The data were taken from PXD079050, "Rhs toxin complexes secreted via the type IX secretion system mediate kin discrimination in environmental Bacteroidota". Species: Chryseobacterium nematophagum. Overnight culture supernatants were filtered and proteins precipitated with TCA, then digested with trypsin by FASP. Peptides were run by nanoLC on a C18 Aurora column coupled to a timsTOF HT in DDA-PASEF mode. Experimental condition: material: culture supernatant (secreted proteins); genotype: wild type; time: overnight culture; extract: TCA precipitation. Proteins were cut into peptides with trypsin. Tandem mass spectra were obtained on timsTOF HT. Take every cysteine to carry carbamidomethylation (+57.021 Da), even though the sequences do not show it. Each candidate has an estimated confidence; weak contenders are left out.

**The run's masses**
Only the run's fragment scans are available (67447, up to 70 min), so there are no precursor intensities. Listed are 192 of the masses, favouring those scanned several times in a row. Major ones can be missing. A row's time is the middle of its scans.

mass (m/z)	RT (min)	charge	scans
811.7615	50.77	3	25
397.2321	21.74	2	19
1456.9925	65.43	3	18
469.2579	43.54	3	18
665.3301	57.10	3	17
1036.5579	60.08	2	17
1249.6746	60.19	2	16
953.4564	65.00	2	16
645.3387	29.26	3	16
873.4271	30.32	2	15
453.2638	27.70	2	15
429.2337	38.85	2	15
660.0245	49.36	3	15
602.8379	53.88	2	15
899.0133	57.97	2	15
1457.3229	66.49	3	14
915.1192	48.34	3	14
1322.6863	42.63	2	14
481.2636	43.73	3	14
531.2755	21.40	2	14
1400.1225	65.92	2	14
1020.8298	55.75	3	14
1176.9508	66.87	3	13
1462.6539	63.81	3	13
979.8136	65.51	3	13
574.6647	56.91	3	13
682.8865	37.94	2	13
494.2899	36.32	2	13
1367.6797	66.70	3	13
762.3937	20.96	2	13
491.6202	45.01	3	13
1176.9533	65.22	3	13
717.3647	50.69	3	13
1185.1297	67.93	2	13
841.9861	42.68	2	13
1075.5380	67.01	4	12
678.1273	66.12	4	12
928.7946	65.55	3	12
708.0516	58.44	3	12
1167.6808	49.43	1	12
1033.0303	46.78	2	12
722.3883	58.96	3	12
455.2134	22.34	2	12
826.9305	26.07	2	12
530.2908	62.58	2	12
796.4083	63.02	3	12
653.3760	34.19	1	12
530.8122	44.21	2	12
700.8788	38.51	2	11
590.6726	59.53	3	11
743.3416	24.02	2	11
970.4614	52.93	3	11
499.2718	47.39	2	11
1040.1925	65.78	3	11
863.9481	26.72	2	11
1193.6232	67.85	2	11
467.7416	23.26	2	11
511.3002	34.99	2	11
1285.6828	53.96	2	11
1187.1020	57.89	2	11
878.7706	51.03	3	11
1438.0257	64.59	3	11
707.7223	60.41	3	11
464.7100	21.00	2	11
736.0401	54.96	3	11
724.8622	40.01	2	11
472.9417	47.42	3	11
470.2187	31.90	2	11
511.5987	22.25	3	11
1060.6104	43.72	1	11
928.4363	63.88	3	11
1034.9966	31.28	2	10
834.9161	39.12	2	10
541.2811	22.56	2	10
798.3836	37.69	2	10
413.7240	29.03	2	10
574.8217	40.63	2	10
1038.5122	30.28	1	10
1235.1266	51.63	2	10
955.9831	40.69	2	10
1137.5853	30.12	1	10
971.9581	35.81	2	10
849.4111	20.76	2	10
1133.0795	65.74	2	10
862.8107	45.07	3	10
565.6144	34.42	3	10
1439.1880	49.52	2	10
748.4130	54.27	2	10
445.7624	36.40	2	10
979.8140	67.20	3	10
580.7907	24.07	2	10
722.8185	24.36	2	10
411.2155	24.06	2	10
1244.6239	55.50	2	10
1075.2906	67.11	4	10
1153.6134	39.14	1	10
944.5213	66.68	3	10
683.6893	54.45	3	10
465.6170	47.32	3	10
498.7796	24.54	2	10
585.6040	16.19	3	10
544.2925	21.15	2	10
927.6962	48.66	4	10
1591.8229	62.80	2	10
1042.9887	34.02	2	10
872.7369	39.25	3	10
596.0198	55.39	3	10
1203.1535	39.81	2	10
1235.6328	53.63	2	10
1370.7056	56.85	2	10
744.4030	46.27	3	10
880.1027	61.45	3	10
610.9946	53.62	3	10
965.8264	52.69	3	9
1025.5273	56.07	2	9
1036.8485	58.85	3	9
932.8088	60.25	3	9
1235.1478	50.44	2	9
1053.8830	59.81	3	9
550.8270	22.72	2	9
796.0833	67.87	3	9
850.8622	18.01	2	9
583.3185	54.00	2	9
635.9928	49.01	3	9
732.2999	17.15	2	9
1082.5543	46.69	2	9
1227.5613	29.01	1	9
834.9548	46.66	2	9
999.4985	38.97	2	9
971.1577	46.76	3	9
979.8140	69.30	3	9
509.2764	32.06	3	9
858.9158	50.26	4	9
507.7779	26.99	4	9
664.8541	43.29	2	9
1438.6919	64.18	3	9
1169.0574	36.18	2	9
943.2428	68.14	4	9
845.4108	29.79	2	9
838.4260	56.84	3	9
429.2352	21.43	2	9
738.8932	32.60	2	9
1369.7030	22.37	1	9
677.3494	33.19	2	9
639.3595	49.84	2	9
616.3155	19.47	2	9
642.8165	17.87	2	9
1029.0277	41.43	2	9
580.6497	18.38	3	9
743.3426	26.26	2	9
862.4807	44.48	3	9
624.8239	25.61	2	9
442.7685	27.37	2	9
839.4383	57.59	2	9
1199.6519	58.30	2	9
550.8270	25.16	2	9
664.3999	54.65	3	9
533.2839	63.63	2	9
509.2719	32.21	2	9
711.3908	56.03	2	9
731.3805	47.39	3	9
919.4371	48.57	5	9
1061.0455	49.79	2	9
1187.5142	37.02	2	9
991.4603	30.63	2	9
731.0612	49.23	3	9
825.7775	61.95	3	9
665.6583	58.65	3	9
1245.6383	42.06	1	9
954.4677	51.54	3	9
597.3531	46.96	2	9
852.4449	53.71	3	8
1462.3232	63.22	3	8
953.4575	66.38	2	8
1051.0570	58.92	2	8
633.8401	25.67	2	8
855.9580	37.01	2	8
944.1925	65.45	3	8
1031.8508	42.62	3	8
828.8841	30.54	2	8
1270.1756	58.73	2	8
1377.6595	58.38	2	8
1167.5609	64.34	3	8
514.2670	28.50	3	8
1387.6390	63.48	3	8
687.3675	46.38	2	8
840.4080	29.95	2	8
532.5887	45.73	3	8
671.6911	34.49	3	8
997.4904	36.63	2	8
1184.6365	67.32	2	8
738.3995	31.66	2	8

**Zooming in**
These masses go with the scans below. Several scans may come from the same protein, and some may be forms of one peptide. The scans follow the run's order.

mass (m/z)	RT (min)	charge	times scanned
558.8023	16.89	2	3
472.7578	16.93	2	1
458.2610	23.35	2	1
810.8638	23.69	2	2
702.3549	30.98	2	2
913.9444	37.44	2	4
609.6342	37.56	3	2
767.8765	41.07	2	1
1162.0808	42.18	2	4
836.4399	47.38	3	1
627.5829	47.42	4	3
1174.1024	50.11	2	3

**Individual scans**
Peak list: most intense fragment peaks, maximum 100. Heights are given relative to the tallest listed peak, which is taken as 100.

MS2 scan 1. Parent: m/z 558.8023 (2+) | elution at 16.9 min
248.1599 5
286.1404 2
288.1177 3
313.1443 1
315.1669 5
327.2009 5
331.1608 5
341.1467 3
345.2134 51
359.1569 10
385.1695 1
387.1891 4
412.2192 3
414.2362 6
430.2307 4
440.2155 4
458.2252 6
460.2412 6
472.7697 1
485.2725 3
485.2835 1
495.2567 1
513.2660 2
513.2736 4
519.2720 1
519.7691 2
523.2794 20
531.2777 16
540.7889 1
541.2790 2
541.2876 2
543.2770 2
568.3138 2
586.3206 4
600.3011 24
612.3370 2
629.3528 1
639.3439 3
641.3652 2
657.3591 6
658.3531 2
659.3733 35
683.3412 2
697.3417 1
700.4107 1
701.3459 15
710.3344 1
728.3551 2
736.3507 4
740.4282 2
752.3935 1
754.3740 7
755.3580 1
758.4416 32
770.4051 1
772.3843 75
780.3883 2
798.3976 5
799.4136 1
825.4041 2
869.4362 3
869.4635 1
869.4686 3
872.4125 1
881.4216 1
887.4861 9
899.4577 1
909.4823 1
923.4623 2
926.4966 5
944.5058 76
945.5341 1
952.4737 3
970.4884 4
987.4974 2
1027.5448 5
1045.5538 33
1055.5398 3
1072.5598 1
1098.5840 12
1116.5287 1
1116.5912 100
Peptide call: ATGEVKADPTK - 0.99
Protein: T9SS C-terminal target domain-containing protein (D1632_17135, A0A3M7L7G4)
Matched peaks: 248.1599 y2 | 286.1404 int GEV | 288.1177 int TGE | 315.1669 int KAD | 327.2009 y3-H2O | 331.1608 a4 | 341.1467 b4-H2O | 345.2134 y3 | 359.1569 b4 | 385.1695 int ADPT | 387.1891 int TGEV | 412.2192 int KADP | 414.2362 int GEVK | 430.2307 a5 | 440.2155 b5-H2O | 458.2252 b5 | 460.2412 y4 | 513.2660 y5-H2O | 523.2794 y10++ | 531.2777 y5 | 568.3138 b6-H2O | 586.3206 b6 | 639.3439 b7-H2O | 641.3652 y6-H2O | 657.3591 b7 | 659.3733 y6 | 740.4282 y7-H2O | 754.3740 b8-H2O | 755.3580 b8-NH3 | 758.4416 y7 | 772.3843 b8 | 869.4362 b9 | 869.4686 y8-H2O | 887.4861 y8 | 926.4966 y9-H2O | 944.5058 y9 | 952.4737 b10-H2O | 970.4884 b10 | 1027.5448 y10-H2O | 1045.5538 y10 | 1116.5912 prec

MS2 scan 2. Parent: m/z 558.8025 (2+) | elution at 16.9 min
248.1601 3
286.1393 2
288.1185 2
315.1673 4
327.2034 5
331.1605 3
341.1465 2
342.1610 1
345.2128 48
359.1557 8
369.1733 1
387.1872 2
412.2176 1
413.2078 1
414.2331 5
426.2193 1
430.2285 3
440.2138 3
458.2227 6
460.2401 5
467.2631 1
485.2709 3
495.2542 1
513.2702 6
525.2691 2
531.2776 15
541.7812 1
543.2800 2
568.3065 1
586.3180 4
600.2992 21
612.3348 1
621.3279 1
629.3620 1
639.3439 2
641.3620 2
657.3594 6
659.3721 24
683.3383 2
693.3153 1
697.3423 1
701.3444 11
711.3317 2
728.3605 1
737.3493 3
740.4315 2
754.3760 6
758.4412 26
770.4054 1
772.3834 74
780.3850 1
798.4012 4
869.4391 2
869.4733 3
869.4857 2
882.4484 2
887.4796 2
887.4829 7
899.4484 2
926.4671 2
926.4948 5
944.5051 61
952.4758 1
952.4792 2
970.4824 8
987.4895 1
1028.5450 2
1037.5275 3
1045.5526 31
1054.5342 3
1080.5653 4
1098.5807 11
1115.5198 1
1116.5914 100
The same precursor as scan 1 and at about the same time. The peaks in common include scan 1's y3, y4, y5, y6, y7, y8, y9 and y10.
Peptide call: ATGEVKADPTK - 0.99
Protein: T9SS C-terminal target domain-containing protein (D1632_17135, A0A3M7L7G4)
Matched peaks: 248.1601 y2 | 286.1393 int GEV | 288.1185 int TGE | 315.1673 int KAD | 327.2034 y3-H2O | 331.1605 a4 | 341.1465 b4-H2O | 345.2128 y3 | 359.1557 b4 | 387.1872 int TGEV | 412.2176 int KADP | 414.2331 int GEVK | 426.2193 b9-H2O++ | 430.2285 a5 | 440.2138 b5-H2O | 458.2227 b5 | 460.2401 y4 | 513.2702 y5-H2O | 531.2776 y5 | 568.3065 b6-H2O | 586.3180 b6 | 629.3620 a7 | 639.3439 b7-H2O | 641.3620 y6-H2O | 657.3594 b7 | 659.3721 y6 | 740.4315 y7-H2O | 754.3760 b8-H2O | 758.4412 y7 | 772.3834 b8 | 869.4391 b9 | 869.4733 y8-H2O | 887.4829 y8 | 926.4948 y9-H2O | 944.5051 y9 | 952.4758 b10-H2O | 970.4824 b10 | 1045.5526 y10 | 1116.5914 prec

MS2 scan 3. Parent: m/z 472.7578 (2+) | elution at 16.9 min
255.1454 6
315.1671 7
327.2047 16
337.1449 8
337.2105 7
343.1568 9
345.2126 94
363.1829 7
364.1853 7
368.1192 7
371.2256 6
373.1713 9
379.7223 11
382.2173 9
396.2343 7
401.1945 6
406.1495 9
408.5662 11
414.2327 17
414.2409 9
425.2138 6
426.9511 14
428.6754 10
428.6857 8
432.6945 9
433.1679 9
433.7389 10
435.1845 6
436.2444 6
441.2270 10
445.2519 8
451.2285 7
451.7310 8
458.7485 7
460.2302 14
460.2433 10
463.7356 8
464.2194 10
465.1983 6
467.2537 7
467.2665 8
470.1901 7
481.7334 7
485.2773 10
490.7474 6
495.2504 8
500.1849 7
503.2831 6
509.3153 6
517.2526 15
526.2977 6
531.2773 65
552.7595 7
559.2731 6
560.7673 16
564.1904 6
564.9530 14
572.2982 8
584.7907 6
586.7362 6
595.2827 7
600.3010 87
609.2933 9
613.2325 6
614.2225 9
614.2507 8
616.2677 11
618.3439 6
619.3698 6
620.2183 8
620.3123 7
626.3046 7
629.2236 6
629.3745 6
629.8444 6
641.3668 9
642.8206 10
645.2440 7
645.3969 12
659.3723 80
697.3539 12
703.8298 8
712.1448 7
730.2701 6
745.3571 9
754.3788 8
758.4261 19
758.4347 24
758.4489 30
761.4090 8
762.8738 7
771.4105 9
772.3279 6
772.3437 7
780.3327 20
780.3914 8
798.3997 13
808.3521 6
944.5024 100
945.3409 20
Relative to scan 1, this peptide measures about 172.09 Da lighter. The peaks in common include scan 1's y3, y4, y5, y6 and y7. Moved by the same mass: scan 1's b6 to 414.2327 (b4 here), b7 to 485.2773 (b5 here), b8 to 600.3010 (b6 here), b9 to 697.3539 (b7 here), b10 to 798.3997 (b8 here).
Peptide call: GEVKADPTK - 0.99
Protein: T9SS C-terminal target domain-containing protein (D1632_17135, A0A3M7L7G4)
Matched peaks: 315.1671 int KAD | 327.2047 y3-H2O | 345.2126 y3 | 379.7223 y7++ | 414.2327 b4 | 460.2433 y4 | 467.2665 b5-H2O | 485.2773 b5 | 531.2773 y5 | 600.3010 b6 | 641.3668 y6-H2O | 659.3723 y6 | 697.3539 b7 | 758.4347 y7 | 780.3914 b8-H2O | 798.3997 b8 | 944.5024 prec

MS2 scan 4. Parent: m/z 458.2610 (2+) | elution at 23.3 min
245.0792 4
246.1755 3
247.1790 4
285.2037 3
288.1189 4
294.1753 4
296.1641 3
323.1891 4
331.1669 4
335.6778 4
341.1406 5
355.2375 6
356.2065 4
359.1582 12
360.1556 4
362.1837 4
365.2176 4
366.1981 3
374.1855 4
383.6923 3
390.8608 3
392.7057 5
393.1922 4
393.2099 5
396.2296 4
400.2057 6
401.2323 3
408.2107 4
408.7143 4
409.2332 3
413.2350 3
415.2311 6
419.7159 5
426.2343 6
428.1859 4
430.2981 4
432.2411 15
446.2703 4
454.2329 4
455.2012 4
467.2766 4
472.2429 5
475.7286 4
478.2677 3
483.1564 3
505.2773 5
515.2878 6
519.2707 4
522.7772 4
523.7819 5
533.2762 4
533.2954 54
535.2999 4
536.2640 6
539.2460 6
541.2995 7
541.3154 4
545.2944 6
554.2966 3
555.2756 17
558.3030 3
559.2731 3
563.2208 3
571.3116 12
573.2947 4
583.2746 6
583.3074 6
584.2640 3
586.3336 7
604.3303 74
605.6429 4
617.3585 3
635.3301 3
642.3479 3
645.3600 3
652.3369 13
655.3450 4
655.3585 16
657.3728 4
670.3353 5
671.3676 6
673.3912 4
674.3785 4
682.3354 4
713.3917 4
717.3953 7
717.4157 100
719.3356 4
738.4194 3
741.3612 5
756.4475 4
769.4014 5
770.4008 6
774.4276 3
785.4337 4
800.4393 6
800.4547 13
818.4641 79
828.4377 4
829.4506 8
Peptide call: PTLATGEVK - 0.99
Protein: T9SS C-terminal target domain-containing protein (D1632_17135, A0A3M7L7G4)
Matched peaks: 288.1189 int TGE | 359.1582 int ATGE | 365.2176 b4-H2O | 432.2411 y4 | 515.2878 y5-H2O | 533.2954 y5 | 541.2995 b6 | 604.3303 y6 | 642.3479 a7 | 652.3369 b7-H2O | 670.3353 b7 | 717.4157 y7 | 769.4014 b8 | 800.4547 y8-H2O | 818.4641 y8

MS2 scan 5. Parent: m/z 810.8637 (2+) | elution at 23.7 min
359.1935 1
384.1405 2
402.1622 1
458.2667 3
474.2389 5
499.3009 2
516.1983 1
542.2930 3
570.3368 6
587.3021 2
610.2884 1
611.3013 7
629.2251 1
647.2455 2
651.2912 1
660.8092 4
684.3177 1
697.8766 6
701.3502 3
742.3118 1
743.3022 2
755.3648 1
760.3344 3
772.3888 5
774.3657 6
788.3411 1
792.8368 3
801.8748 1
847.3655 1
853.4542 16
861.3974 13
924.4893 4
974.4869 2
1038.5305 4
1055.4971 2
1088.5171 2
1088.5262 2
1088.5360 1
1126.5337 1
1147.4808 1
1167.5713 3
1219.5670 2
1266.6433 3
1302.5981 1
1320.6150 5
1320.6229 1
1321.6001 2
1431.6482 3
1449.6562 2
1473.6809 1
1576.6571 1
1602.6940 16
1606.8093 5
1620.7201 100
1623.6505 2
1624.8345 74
Peptide call: GNETMNLSYHGGANR - 0.99
Protein: T9SS C-terminal target domain-containing protein (D1632_17135, A0A3M7L7G4)
Matched peaks: 402.1622 b4 | 474.2389 y5 | 610.2884 y11++ | 611.3013 y6 | 647.2455 b6 | 660.8092 y12++ | 743.3022 b7-NH3 | 760.3344 b7 | 774.3657 y7 | 847.3655 b8 | 861.3974 y8 | 974.4869 y9 | 1088.5262 y10 | 1147.4808 b10 | 1219.5670 y11 | 1302.5981 y12-H2O | 1320.6150 y12 | 1431.6482 y13-H2O | 1449.6562 y13 | 1620.7201 prec

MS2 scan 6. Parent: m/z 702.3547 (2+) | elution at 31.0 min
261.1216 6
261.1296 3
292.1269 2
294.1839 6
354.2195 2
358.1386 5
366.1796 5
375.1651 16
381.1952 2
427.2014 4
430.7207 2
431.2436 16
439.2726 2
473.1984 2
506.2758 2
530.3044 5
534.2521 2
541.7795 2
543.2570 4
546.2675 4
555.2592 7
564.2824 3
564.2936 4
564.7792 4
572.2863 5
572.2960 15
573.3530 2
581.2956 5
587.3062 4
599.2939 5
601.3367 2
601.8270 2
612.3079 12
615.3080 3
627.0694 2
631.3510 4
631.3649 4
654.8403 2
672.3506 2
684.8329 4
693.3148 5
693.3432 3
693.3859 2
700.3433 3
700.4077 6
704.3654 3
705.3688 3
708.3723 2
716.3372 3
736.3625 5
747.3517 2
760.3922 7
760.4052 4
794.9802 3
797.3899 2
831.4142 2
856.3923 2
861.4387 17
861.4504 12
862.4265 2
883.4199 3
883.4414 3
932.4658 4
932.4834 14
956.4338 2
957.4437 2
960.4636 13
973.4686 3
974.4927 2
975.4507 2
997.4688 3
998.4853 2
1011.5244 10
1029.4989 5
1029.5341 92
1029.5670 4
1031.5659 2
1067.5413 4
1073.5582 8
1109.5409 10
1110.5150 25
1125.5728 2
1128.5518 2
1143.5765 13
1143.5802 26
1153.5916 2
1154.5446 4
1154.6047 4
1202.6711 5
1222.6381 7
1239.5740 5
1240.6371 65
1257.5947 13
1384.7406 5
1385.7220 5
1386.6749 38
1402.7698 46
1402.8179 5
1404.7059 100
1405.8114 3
Peptide call: YPNPATETVHFK - 0.99
Protein: T9SS C-terminal target domain-containing protein (D1632_17135, A0A3M7L7G4)
Matched peaks: 261.1216 b2 | 294.1839 y2 | 358.1386 b3-NH3 | 375.1651 b3 | 431.2436 y3 | 506.2758 y9-H2O++ | 530.3044 y4 | 543.2570 b5 | 572.2960 y10++ | 612.3079 y11-NH3++ | 631.3510 y5 | 693.3432 prec-H2O++ | 760.4052 y6 | 856.3923 b8-H2O | 861.4504 y7 | 932.4834 y8 | 956.4338 b9-NH3 | 957.4437 b9-NH3 isotope | 973.4686 b9 | 1011.5244 y9-H2O | 1029.5341 y9 | 1110.5150 b10 | 1125.5728 y10-H2O | 1143.5802 y10 | 1222.6381 y11-H2O | 1239.5740 b11-H2O | 1240.6371 y11 | 1257.5947 b11

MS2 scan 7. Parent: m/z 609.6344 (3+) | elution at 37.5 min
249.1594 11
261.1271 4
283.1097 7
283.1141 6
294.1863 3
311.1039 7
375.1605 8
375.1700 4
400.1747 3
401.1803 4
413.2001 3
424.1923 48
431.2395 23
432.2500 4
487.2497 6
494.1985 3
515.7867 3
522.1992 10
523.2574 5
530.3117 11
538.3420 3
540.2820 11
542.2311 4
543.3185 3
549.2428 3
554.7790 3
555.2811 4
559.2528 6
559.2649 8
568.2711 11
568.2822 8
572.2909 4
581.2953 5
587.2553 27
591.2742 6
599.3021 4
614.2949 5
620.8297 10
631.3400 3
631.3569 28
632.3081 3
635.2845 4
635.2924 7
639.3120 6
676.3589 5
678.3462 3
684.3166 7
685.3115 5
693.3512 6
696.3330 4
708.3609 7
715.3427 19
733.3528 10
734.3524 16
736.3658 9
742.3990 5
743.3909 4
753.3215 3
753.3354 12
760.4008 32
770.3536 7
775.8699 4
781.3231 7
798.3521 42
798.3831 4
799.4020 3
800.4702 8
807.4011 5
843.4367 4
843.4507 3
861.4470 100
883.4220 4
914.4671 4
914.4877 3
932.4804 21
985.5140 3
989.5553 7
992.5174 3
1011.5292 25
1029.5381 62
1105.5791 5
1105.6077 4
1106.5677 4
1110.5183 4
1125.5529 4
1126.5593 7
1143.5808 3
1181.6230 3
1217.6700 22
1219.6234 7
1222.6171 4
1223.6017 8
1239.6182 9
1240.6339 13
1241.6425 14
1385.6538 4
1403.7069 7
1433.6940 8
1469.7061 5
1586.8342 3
Compared with scan 6, the neutral mass is about 423.19 Da heavier. The peaks in common include that scan's y5, y6, y7, y8, y9, y10, y10++ and y11. Shifted by that mass: scan 6's b2 to 684.3166 (b5 here), b3 to 798.3521 (b6 here).
Peptide call: YIM[Oxidation]YPNPATETVHFK - 0.99
Protein: T9SS C-terminal target domain-containing protein (D1632_17135, A0A3M7L7G4)
Matched peaks: 249.1594 a2 | 261.1271 int IM[Oxidation] | 283.1097 int M[Oxidation]Y-CO | 294.1863 y2 | 311.1039 int M[Oxidation]Y | 375.1700 int YPN | 424.1923 b3 | 431.2395 y3 | 522.1992 int M[Oxidation]YPN | 523.2574 b4-CH4SO | 530.3117 y4 | 555.2811 y14+++ | 572.2909 y10++ | 587.2553 b4 | 599.3021 int PATETV | 620.8297 y11++ | 631.3569 y5 | 684.3166 b5 | 693.3512 y12-H2O++ | 734.3524 b6-CH4SO | 742.3990 y6-H2O | 760.4008 y6 | 770.3536 a6 | 775.8699 y13++ | 781.3231 b6-NH3 | 798.3521 b6 | 843.4367 y7-H2O | 861.4470 y7 | 914.4671 y8-H2O | 932.4804 y8 | 1011.5292 y9-H2O | 1029.5381 y9 | 1126.5593 y10-NH3 | 1143.5808 y10 | 1222.6171 y11-H2O | 1223.6017 y11-NH3 | 1240.6339 y11 | 1241.6425 y11 isotope | 1403.7069 y12 | 1469.7061 b13-CH4SO

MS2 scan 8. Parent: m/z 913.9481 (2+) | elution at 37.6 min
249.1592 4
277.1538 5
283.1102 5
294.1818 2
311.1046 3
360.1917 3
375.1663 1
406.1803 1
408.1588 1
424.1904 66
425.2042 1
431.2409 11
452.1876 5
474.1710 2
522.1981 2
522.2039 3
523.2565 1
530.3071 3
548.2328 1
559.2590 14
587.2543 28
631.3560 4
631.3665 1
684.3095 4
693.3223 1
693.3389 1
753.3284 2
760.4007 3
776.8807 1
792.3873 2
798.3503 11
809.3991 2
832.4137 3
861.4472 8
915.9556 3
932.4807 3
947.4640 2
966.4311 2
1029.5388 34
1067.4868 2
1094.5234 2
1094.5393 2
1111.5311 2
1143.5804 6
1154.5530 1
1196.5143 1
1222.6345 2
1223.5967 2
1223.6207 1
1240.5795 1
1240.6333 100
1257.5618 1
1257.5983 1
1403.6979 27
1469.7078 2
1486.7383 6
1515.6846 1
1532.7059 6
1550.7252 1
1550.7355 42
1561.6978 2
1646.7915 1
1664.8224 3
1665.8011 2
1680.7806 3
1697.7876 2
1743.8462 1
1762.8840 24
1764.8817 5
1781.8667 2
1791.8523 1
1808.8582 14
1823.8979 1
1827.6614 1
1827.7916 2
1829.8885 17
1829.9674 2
The same neutral mass as scan 7, in a different charge state and at about the same time. Recurring here: scan 7's y5, y6, y7, y8, y9, y10, y11 and y12.
Peptide call: YIM[Oxidation]YPNPATETVHFK - 0.99
Protein: T9SS C-terminal target domain-containing protein (D1632_17135, A0A3M7L7G4)
Matched peaks: 249.1592 a2 | 277.1538 b2 | 283.1102 int M[Oxidation]Y-CO | 294.1818 y2 | 311.1046 int M[Oxidation]Y | 360.1917 b3-CH4SO | 375.1663 int YPN | 406.1803 b3-H2O | 408.1588 int M[Oxidation]YP | 424.1904 b3 | 431.2409 y3 | 522.2039 int M[Oxidation]YPN | 523.2565 b4-CH4SO | 530.3071 y4 | 559.2590 a4 | 587.2543 b4 | 631.3560 y5 | 684.3095 b5 | 760.4007 y6 | 798.3503 b6 | 832.4137 y14++ | 861.4472 y7 | 932.4807 y8 | 966.4311 b8 | 1029.5388 y9 | 1067.4868 b9 | 1143.5804 y10 | 1223.5967 y11-NH3 | 1240.6333 y11 | 1403.6979 y12 | 1469.7078 b13-CH4SO | 1486.7383 y13-CH4SO | 1515.6846 b13-H2O | 1550.7355 y13 | 1646.7915 y14-NH3 | 1680.7806 b14

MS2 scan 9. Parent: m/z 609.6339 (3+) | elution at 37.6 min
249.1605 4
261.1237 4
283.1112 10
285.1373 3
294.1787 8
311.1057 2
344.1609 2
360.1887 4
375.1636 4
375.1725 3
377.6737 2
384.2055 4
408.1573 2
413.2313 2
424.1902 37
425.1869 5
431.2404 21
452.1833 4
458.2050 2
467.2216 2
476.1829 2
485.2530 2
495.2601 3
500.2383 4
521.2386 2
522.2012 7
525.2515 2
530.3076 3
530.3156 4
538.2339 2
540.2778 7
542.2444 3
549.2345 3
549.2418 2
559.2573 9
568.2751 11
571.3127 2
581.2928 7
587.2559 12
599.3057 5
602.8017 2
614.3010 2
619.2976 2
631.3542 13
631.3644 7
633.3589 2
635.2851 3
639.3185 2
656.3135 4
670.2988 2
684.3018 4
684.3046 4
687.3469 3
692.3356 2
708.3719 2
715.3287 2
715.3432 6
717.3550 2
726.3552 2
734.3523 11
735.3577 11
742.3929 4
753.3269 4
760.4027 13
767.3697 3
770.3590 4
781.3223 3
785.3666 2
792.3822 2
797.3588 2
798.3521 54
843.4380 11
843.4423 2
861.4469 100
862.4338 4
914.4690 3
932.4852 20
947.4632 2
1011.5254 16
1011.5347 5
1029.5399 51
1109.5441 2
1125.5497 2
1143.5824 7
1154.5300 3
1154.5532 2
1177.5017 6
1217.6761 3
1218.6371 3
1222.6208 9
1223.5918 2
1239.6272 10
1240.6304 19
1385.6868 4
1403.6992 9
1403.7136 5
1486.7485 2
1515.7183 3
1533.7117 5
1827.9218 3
The same precursor as scan 7 and at about the same time. Shared peaks include scan 7's y5, y6, y7, y8, y9, y10, y11 and y12.
Peptide call: YIM[Oxidation]YPNPATETVHFK - 0.99
Protein: T9SS C-terminal target domain-containing protein (D1632_17135, A0A3M7L7G4)
Matched peaks: 249.1605 a2 | 261.1237 int YP | 283.1112 int M[Oxidation]Y-CO | 285.1373 int HF | 294.1787 y2 | 311.1057 int M[Oxidation]Y | 384.2055 int VHF | 408.1573 int M[Oxidation]YP | 413.2313 y3-H2O | 424.1902 b3 | 431.2404 y3 | 485.2530 int TVHF | 500.2383 int PATET | 522.2012 int M[Oxidation]YPN | 530.3076 y4 | 559.2573 a4 | 587.2559 b4 | 599.3057 int PATETV | 631.3542 y5 | 656.3135 a5 | 684.3046 b5 | 734.3523 b6-CH4SO | 742.3929 y6-H2O | 760.4027 y6 | 767.3697 b13++ | 770.3590 a6 | 781.3223 b6-NH3 | 798.3521 b6 | 843.4380 y7-H2O | 861.4469 y7 | 914.4690 y8-H2O | 932.4852 y8 | 1011.5254 y9-H2O | 1029.5399 y9 | 1143.5824 y10 | 1222.6208 y11-H2O | 1223.5918 y11-NH3 | 1240.6304 y11 | 1385.6868 y12-H2O | 1403.6992 y12 | 1515.7183 b13-H2O | 1533.7117 b13

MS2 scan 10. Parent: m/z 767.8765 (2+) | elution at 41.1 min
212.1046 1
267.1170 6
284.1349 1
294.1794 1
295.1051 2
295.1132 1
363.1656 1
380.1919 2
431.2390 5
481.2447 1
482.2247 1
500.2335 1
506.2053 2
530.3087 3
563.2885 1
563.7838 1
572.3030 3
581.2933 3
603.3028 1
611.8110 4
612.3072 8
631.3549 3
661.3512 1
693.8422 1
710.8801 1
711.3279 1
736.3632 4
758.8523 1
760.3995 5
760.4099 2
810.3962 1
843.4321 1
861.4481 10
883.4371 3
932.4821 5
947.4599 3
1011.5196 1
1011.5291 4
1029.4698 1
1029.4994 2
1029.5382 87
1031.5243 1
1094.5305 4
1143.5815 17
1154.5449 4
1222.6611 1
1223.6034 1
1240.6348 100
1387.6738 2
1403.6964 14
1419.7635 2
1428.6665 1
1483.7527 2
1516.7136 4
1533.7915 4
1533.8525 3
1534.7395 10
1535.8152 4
Against scan 6, the neutral mass is about 131.04 Da heavier. Recurring here: that scan's y4, y5, y6, y7, y8, y9, y10 and y11. Moved by the same mass: scan 6's b3 to 506.2053 (b4 here).
Peptide call: MYPNPATETVHFK - 0.99
Protein: T9SS C-terminal target domain-containing protein (D1632_17135, A0A3M7L7G4)
Matched peaks: 212.1046 int PN | 267.1170 a2 | 294.1794 y2 | 295.1132 b2 | 380.1919 int PNPA | 431.2390 y3 | 481.2447 int PNPAT | 500.2335 int PATET | 506.2053 b4 | 530.3087 y4 | 563.2885 y10-H2O++ | 563.7838 y10-NH3++ | 611.8110 y11-H2O++ | 612.3072 y11-NH3++ | 631.3549 y5 | 693.8422 y12-NH3++ | 760.3995 y6 | 843.4321 y7-H2O | 861.4481 y7 | 932.4821 y8 | 1011.5291 y9-H2O | 1029.5382 y9 | 1143.5815 y10 | 1223.6034 y11-NH3 | 1240.6348 y11 | 1403.6964 y12 | 1534.7395 prec

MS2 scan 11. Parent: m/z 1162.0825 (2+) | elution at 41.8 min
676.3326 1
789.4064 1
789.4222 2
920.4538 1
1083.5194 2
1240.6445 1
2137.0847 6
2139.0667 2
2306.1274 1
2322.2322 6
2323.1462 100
Against scan 8, the neutral mass is about 496.27 Da heavier. Recurring here: scan 8's y11. Shifted by that mass: scan 8's b3 to 920.4538 (b8 here), b4 to 1083.5194 (b9 here).
Peptide call: ADPTKYIMYPNPATETVHFK - 0.90
Protein: T9SS C-terminal target domain-containing protein (D1632_17135, A0A3M7L7G4)
Matched peaks: 676.3326 b6 | 789.4064 b7 | 920.4538 b8 | 1083.5194 b9 | 1240.6445 y11 | 2137.0847 y18 | 2323.1462 prec

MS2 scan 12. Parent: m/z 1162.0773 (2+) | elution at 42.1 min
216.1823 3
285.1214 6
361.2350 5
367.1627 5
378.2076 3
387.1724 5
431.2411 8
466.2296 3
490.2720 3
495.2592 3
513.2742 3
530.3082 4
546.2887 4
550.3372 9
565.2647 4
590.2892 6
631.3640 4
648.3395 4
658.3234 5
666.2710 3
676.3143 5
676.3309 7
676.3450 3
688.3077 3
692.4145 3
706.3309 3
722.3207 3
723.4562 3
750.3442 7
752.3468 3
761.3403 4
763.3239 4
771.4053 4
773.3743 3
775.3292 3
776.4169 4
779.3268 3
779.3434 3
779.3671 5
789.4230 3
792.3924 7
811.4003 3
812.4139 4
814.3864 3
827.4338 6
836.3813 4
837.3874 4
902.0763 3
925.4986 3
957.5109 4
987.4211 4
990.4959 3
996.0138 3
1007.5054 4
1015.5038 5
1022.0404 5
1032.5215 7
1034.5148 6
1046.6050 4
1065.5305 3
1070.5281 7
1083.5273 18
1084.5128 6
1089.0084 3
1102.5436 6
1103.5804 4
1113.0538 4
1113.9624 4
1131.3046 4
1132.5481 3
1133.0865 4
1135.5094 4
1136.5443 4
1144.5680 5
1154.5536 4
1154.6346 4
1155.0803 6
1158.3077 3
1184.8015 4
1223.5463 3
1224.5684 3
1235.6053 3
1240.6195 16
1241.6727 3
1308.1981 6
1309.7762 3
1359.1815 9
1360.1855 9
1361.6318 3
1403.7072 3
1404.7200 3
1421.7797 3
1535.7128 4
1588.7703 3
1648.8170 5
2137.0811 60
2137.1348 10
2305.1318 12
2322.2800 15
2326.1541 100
The same precursor as scan 11 and at about the same time. Shared peaks include scan 11's b6, b7, b9, y11 and y18.
Peptide call: ADPTKYIMYPNPATETVHFK - 0.99
Protein: T9SS C-terminal target domain-containing protein (D1632_17135, A0A3M7L7G4)
Matched peaks: 367.1627 b4-H2O | 431.2411 y3 | 490.2720 int PTKY | 495.2592 b5-H2O | 513.2742 b5 | 530.3082 y4 | 631.3640 y5 | 648.3395 a6 | 658.3234 b6-H2O | 676.3309 b6 | 771.4053 b7-H2O | 773.3743 b14-H2O++ | 789.4230 b7 | 1015.5038 b18++ | 1065.5305 b9-H2O | 1083.5273 b9 | 1089.0084 b19++ | 1240.6195 y11 | 1403.7072 y12 | 1404.7200 y12 isotope | 2137.0811 y18

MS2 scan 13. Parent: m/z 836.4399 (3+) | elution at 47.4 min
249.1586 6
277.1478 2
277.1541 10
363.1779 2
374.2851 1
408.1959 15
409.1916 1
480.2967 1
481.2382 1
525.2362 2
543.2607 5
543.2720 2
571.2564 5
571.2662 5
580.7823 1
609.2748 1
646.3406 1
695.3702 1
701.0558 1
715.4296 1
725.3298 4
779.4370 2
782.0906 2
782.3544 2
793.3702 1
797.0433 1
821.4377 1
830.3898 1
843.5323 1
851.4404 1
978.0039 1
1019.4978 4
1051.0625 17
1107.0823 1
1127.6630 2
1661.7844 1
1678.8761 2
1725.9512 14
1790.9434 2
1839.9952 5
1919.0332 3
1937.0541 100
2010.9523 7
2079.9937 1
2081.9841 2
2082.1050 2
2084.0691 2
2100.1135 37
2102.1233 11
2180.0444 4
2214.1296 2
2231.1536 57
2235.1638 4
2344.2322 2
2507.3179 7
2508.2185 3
Peptide call: YIMYPNPATETVHFKNIDLIK - 0.99
Protein: T9SS C-terminal target domain-containing protein (D1632_17135, A0A3M7L7G4)
Matched peaks: 249.1586 a2 | 277.1541 b2 | 408.1959 b3 | 481.2382 int PNPAT | 543.2607 a4 | 571.2564 b4 | 715.4296 y6 | 779.4370 y13++ | 782.3544 b6 | 843.5323 y7 | 1107.0823 y19-H2O++ | 1127.6630 y9 | 1725.9512 y15 | 1839.9952 y16 | 1919.0332 y17-H2O | 1937.0541 y17 | 2082.1050 y18-H2O | 2100.1135 y18 | 2214.1296 y19-NH3 | 2231.1536 y19 | 2344.2322 y20

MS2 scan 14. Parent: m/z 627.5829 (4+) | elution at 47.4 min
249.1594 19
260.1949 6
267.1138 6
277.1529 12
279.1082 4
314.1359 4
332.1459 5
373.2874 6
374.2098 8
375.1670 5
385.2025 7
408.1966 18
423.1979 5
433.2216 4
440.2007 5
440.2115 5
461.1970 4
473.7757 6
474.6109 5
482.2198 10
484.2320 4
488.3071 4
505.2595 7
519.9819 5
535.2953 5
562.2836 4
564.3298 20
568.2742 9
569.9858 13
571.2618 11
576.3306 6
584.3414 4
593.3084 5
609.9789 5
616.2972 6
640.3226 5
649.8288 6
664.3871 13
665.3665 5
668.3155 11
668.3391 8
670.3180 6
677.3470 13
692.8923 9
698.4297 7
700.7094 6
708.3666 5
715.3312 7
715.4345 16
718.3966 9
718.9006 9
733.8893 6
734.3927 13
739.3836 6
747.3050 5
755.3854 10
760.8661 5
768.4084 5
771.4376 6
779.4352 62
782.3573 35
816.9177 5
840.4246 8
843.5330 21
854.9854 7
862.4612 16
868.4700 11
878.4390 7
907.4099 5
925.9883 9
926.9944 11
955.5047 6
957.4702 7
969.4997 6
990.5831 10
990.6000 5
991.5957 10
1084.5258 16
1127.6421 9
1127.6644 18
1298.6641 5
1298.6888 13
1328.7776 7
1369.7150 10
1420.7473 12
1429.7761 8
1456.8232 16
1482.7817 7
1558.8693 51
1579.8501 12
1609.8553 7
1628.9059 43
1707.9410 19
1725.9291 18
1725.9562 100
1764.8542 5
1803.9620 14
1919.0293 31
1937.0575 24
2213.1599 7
The same neutral mass as scan 13, at another charge and at about the same time. Recurring here: scan 13's b4, b6, y6, y7, y9, y13++, y15 and y17.
Peptide call: YIMYPNPATETVHFKNIDLIK - 0.99
Protein: T9SS C-terminal target domain-containing protein (D1632_17135, A0A3M7L7G4)
Matched peaks: 249.1594 a2 | 260.1949 y2 | 277.1529 b2 | 314.1359 int TET-H2O | 332.1459 int TET | 373.2874 y3 | 375.1670 int YPN | 408.1966 b3 | 488.3071 y4 | 564.3298 y9++ | 571.2618 b4 | 640.3226 a5 | 664.3871 y11++ | 668.3155 b5 | 700.7094 y18+++ | 715.4345 y6 | 779.4352 y13++ | 782.3573 b6 | 843.5330 y7 | 990.6000 y8 | 1127.6644 y9 | 1456.8232 y12 | 1628.9059 y14 | 1707.9410 y15-H2O | 1725.9562 y15 | 1919.0293 y17-H2O | 1937.0575 y17 | 2213.1599 y19-H2O

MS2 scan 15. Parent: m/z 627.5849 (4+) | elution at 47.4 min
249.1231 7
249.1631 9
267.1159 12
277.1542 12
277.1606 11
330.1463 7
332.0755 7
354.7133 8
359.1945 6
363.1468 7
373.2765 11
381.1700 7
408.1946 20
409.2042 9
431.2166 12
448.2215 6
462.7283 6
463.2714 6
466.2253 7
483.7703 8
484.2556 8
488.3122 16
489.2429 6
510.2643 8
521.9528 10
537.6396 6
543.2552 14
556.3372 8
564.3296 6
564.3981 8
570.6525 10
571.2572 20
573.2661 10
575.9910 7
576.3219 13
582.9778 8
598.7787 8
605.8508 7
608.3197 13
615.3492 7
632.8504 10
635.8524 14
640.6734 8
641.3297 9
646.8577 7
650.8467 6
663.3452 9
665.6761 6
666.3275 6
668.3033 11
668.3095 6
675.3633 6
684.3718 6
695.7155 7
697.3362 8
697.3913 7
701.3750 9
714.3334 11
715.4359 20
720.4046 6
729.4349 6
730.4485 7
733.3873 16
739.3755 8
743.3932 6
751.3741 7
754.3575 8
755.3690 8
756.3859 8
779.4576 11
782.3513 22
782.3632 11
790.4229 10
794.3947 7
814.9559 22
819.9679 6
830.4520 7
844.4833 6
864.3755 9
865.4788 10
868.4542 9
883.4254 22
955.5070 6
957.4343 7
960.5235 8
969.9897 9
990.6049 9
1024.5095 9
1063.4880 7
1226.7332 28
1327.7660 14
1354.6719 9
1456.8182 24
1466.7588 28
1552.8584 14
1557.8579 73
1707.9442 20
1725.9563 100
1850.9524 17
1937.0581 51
Same precursor as scan 14 and at about the same time. Recurring here: scan 14's b6, y4, y6, y8, y9++, y12, y15 and y17.
Peptide call: YIMYPNPATETVHFKNIDLIK - 0.99
Protein: T9SS C-terminal target domain-containing protein (D1632_17135, A0A3M7L7G4)
Matched peaks: 249.1631 a2 | 277.1542 b2 | 373.2765 y3 | 408.1946 b3 | 431.2166 int TETV | 488.3122 y4 | 564.3296 y9++ | 571.2572 b4 | 575.9910 y15+++ | 576.3219 y15+++ isotope | 668.3095 b5 | 715.4359 y6 | 720.4046 y12-NH3++ | 754.3575 a6 | 782.3513 b6 | 814.9559 y14++ | 960.5235 y17-NH3++ | 990.6049 y8 | 1226.7332 y10 | 1327.7660 y11 | 1456.8182 y12 | 1557.8579 y13 | 1707.9442 y15-H2O | 1725.9563 y15 | 1937.0581 y17

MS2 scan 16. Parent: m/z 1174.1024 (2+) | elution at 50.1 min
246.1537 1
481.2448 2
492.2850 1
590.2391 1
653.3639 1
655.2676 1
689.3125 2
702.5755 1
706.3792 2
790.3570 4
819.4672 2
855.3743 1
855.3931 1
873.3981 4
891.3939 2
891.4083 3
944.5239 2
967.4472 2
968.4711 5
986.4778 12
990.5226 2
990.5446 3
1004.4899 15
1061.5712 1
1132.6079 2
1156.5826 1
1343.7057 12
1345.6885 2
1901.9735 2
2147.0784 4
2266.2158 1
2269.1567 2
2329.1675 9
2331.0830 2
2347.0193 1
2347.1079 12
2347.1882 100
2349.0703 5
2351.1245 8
Peptide call: SLTGSAGDTTIPNAAGNLDVFVAR - 0.99
Protein: T9SS C-terminal target domain-containing protein (D1632_17135, A0A3M7L7G4)
Matched peaks: 246.1537 y2 | 492.2850 y4 | 689.3125 b8 | 706.3792 y6 | 790.3570 b9 | 819.4672 y7 | 873.3981 b10-H2O | 891.4083 b10 | 986.4778 b11-H2O | 990.5446 y9 | 1004.4899 b11 | 1061.5712 y10 | 1132.6079 y11 | 1343.7057 y13 | 1901.9735 y19 | 2147.0784 y22 | 2347.1882 prec

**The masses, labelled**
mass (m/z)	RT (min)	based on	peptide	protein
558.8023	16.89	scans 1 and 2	ATGEVKADPTK	T9SS C-terminal target domain-containing protein (A0A3M7L7G4)
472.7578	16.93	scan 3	GEVKADPTK	T9SS C-terminal target domain-containing protein (A0A3M7L7G4)
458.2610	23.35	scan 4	PTLATGEVK	T9SS C-terminal target domain-containing protein (A0A3M7L7G4)
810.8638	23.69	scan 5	GNETMNLSYHGGANR	T9SS C-terminal target domain-containing protein (A0A3M7L7G4)
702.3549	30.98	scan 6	YPNPATETVHFK	T9SS C-terminal target domain-containing protein (A0A3M7L7G4)
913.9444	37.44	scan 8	YIM[Oxidation]YPNPATETVHFK	T9SS C-terminal target domain-containing protein (A0A3M7L7G4)
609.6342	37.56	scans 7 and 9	YIM[Oxidation]YPNPATETVHFK	T9SS C-terminal target domain-containing protein (A0A3M7L7G4)
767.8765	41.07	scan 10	MYPNPATETVHFK	T9SS C-terminal target domain-containing protein (A0A3M7L7G4)
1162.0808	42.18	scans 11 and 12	ADPTKYIMYPNPATETVHFK	T9SS C-terminal target domain-containing protein (A0A3M7L7G4)
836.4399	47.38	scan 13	YIMYPNPATETVHFKNIDLIK	T9SS C-terminal target domain-containing protein (A0A3M7L7G4)
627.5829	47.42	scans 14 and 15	YIMYPNPATETVHFKNIDLIK	T9SS C-terminal target domain-containing protein (A0A3M7L7G4)
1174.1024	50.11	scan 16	SLTGSAGDTTIPNAAGNLDVFVAR	T9SS C-terminal target domain-containing protein (A0A3M7L7G4)

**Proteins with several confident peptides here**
- Scans 1, 2, 3, 4, 5, 6, 7, 8, 9, 10, 11, 12, 13, 14, 15 and 16: 10 peptides of T9SS C-terminal target domain-containing protein (D1632_17135, A0A3M7L7G4). These scans cover residues 120-158 and 169-203 of its 254 residues.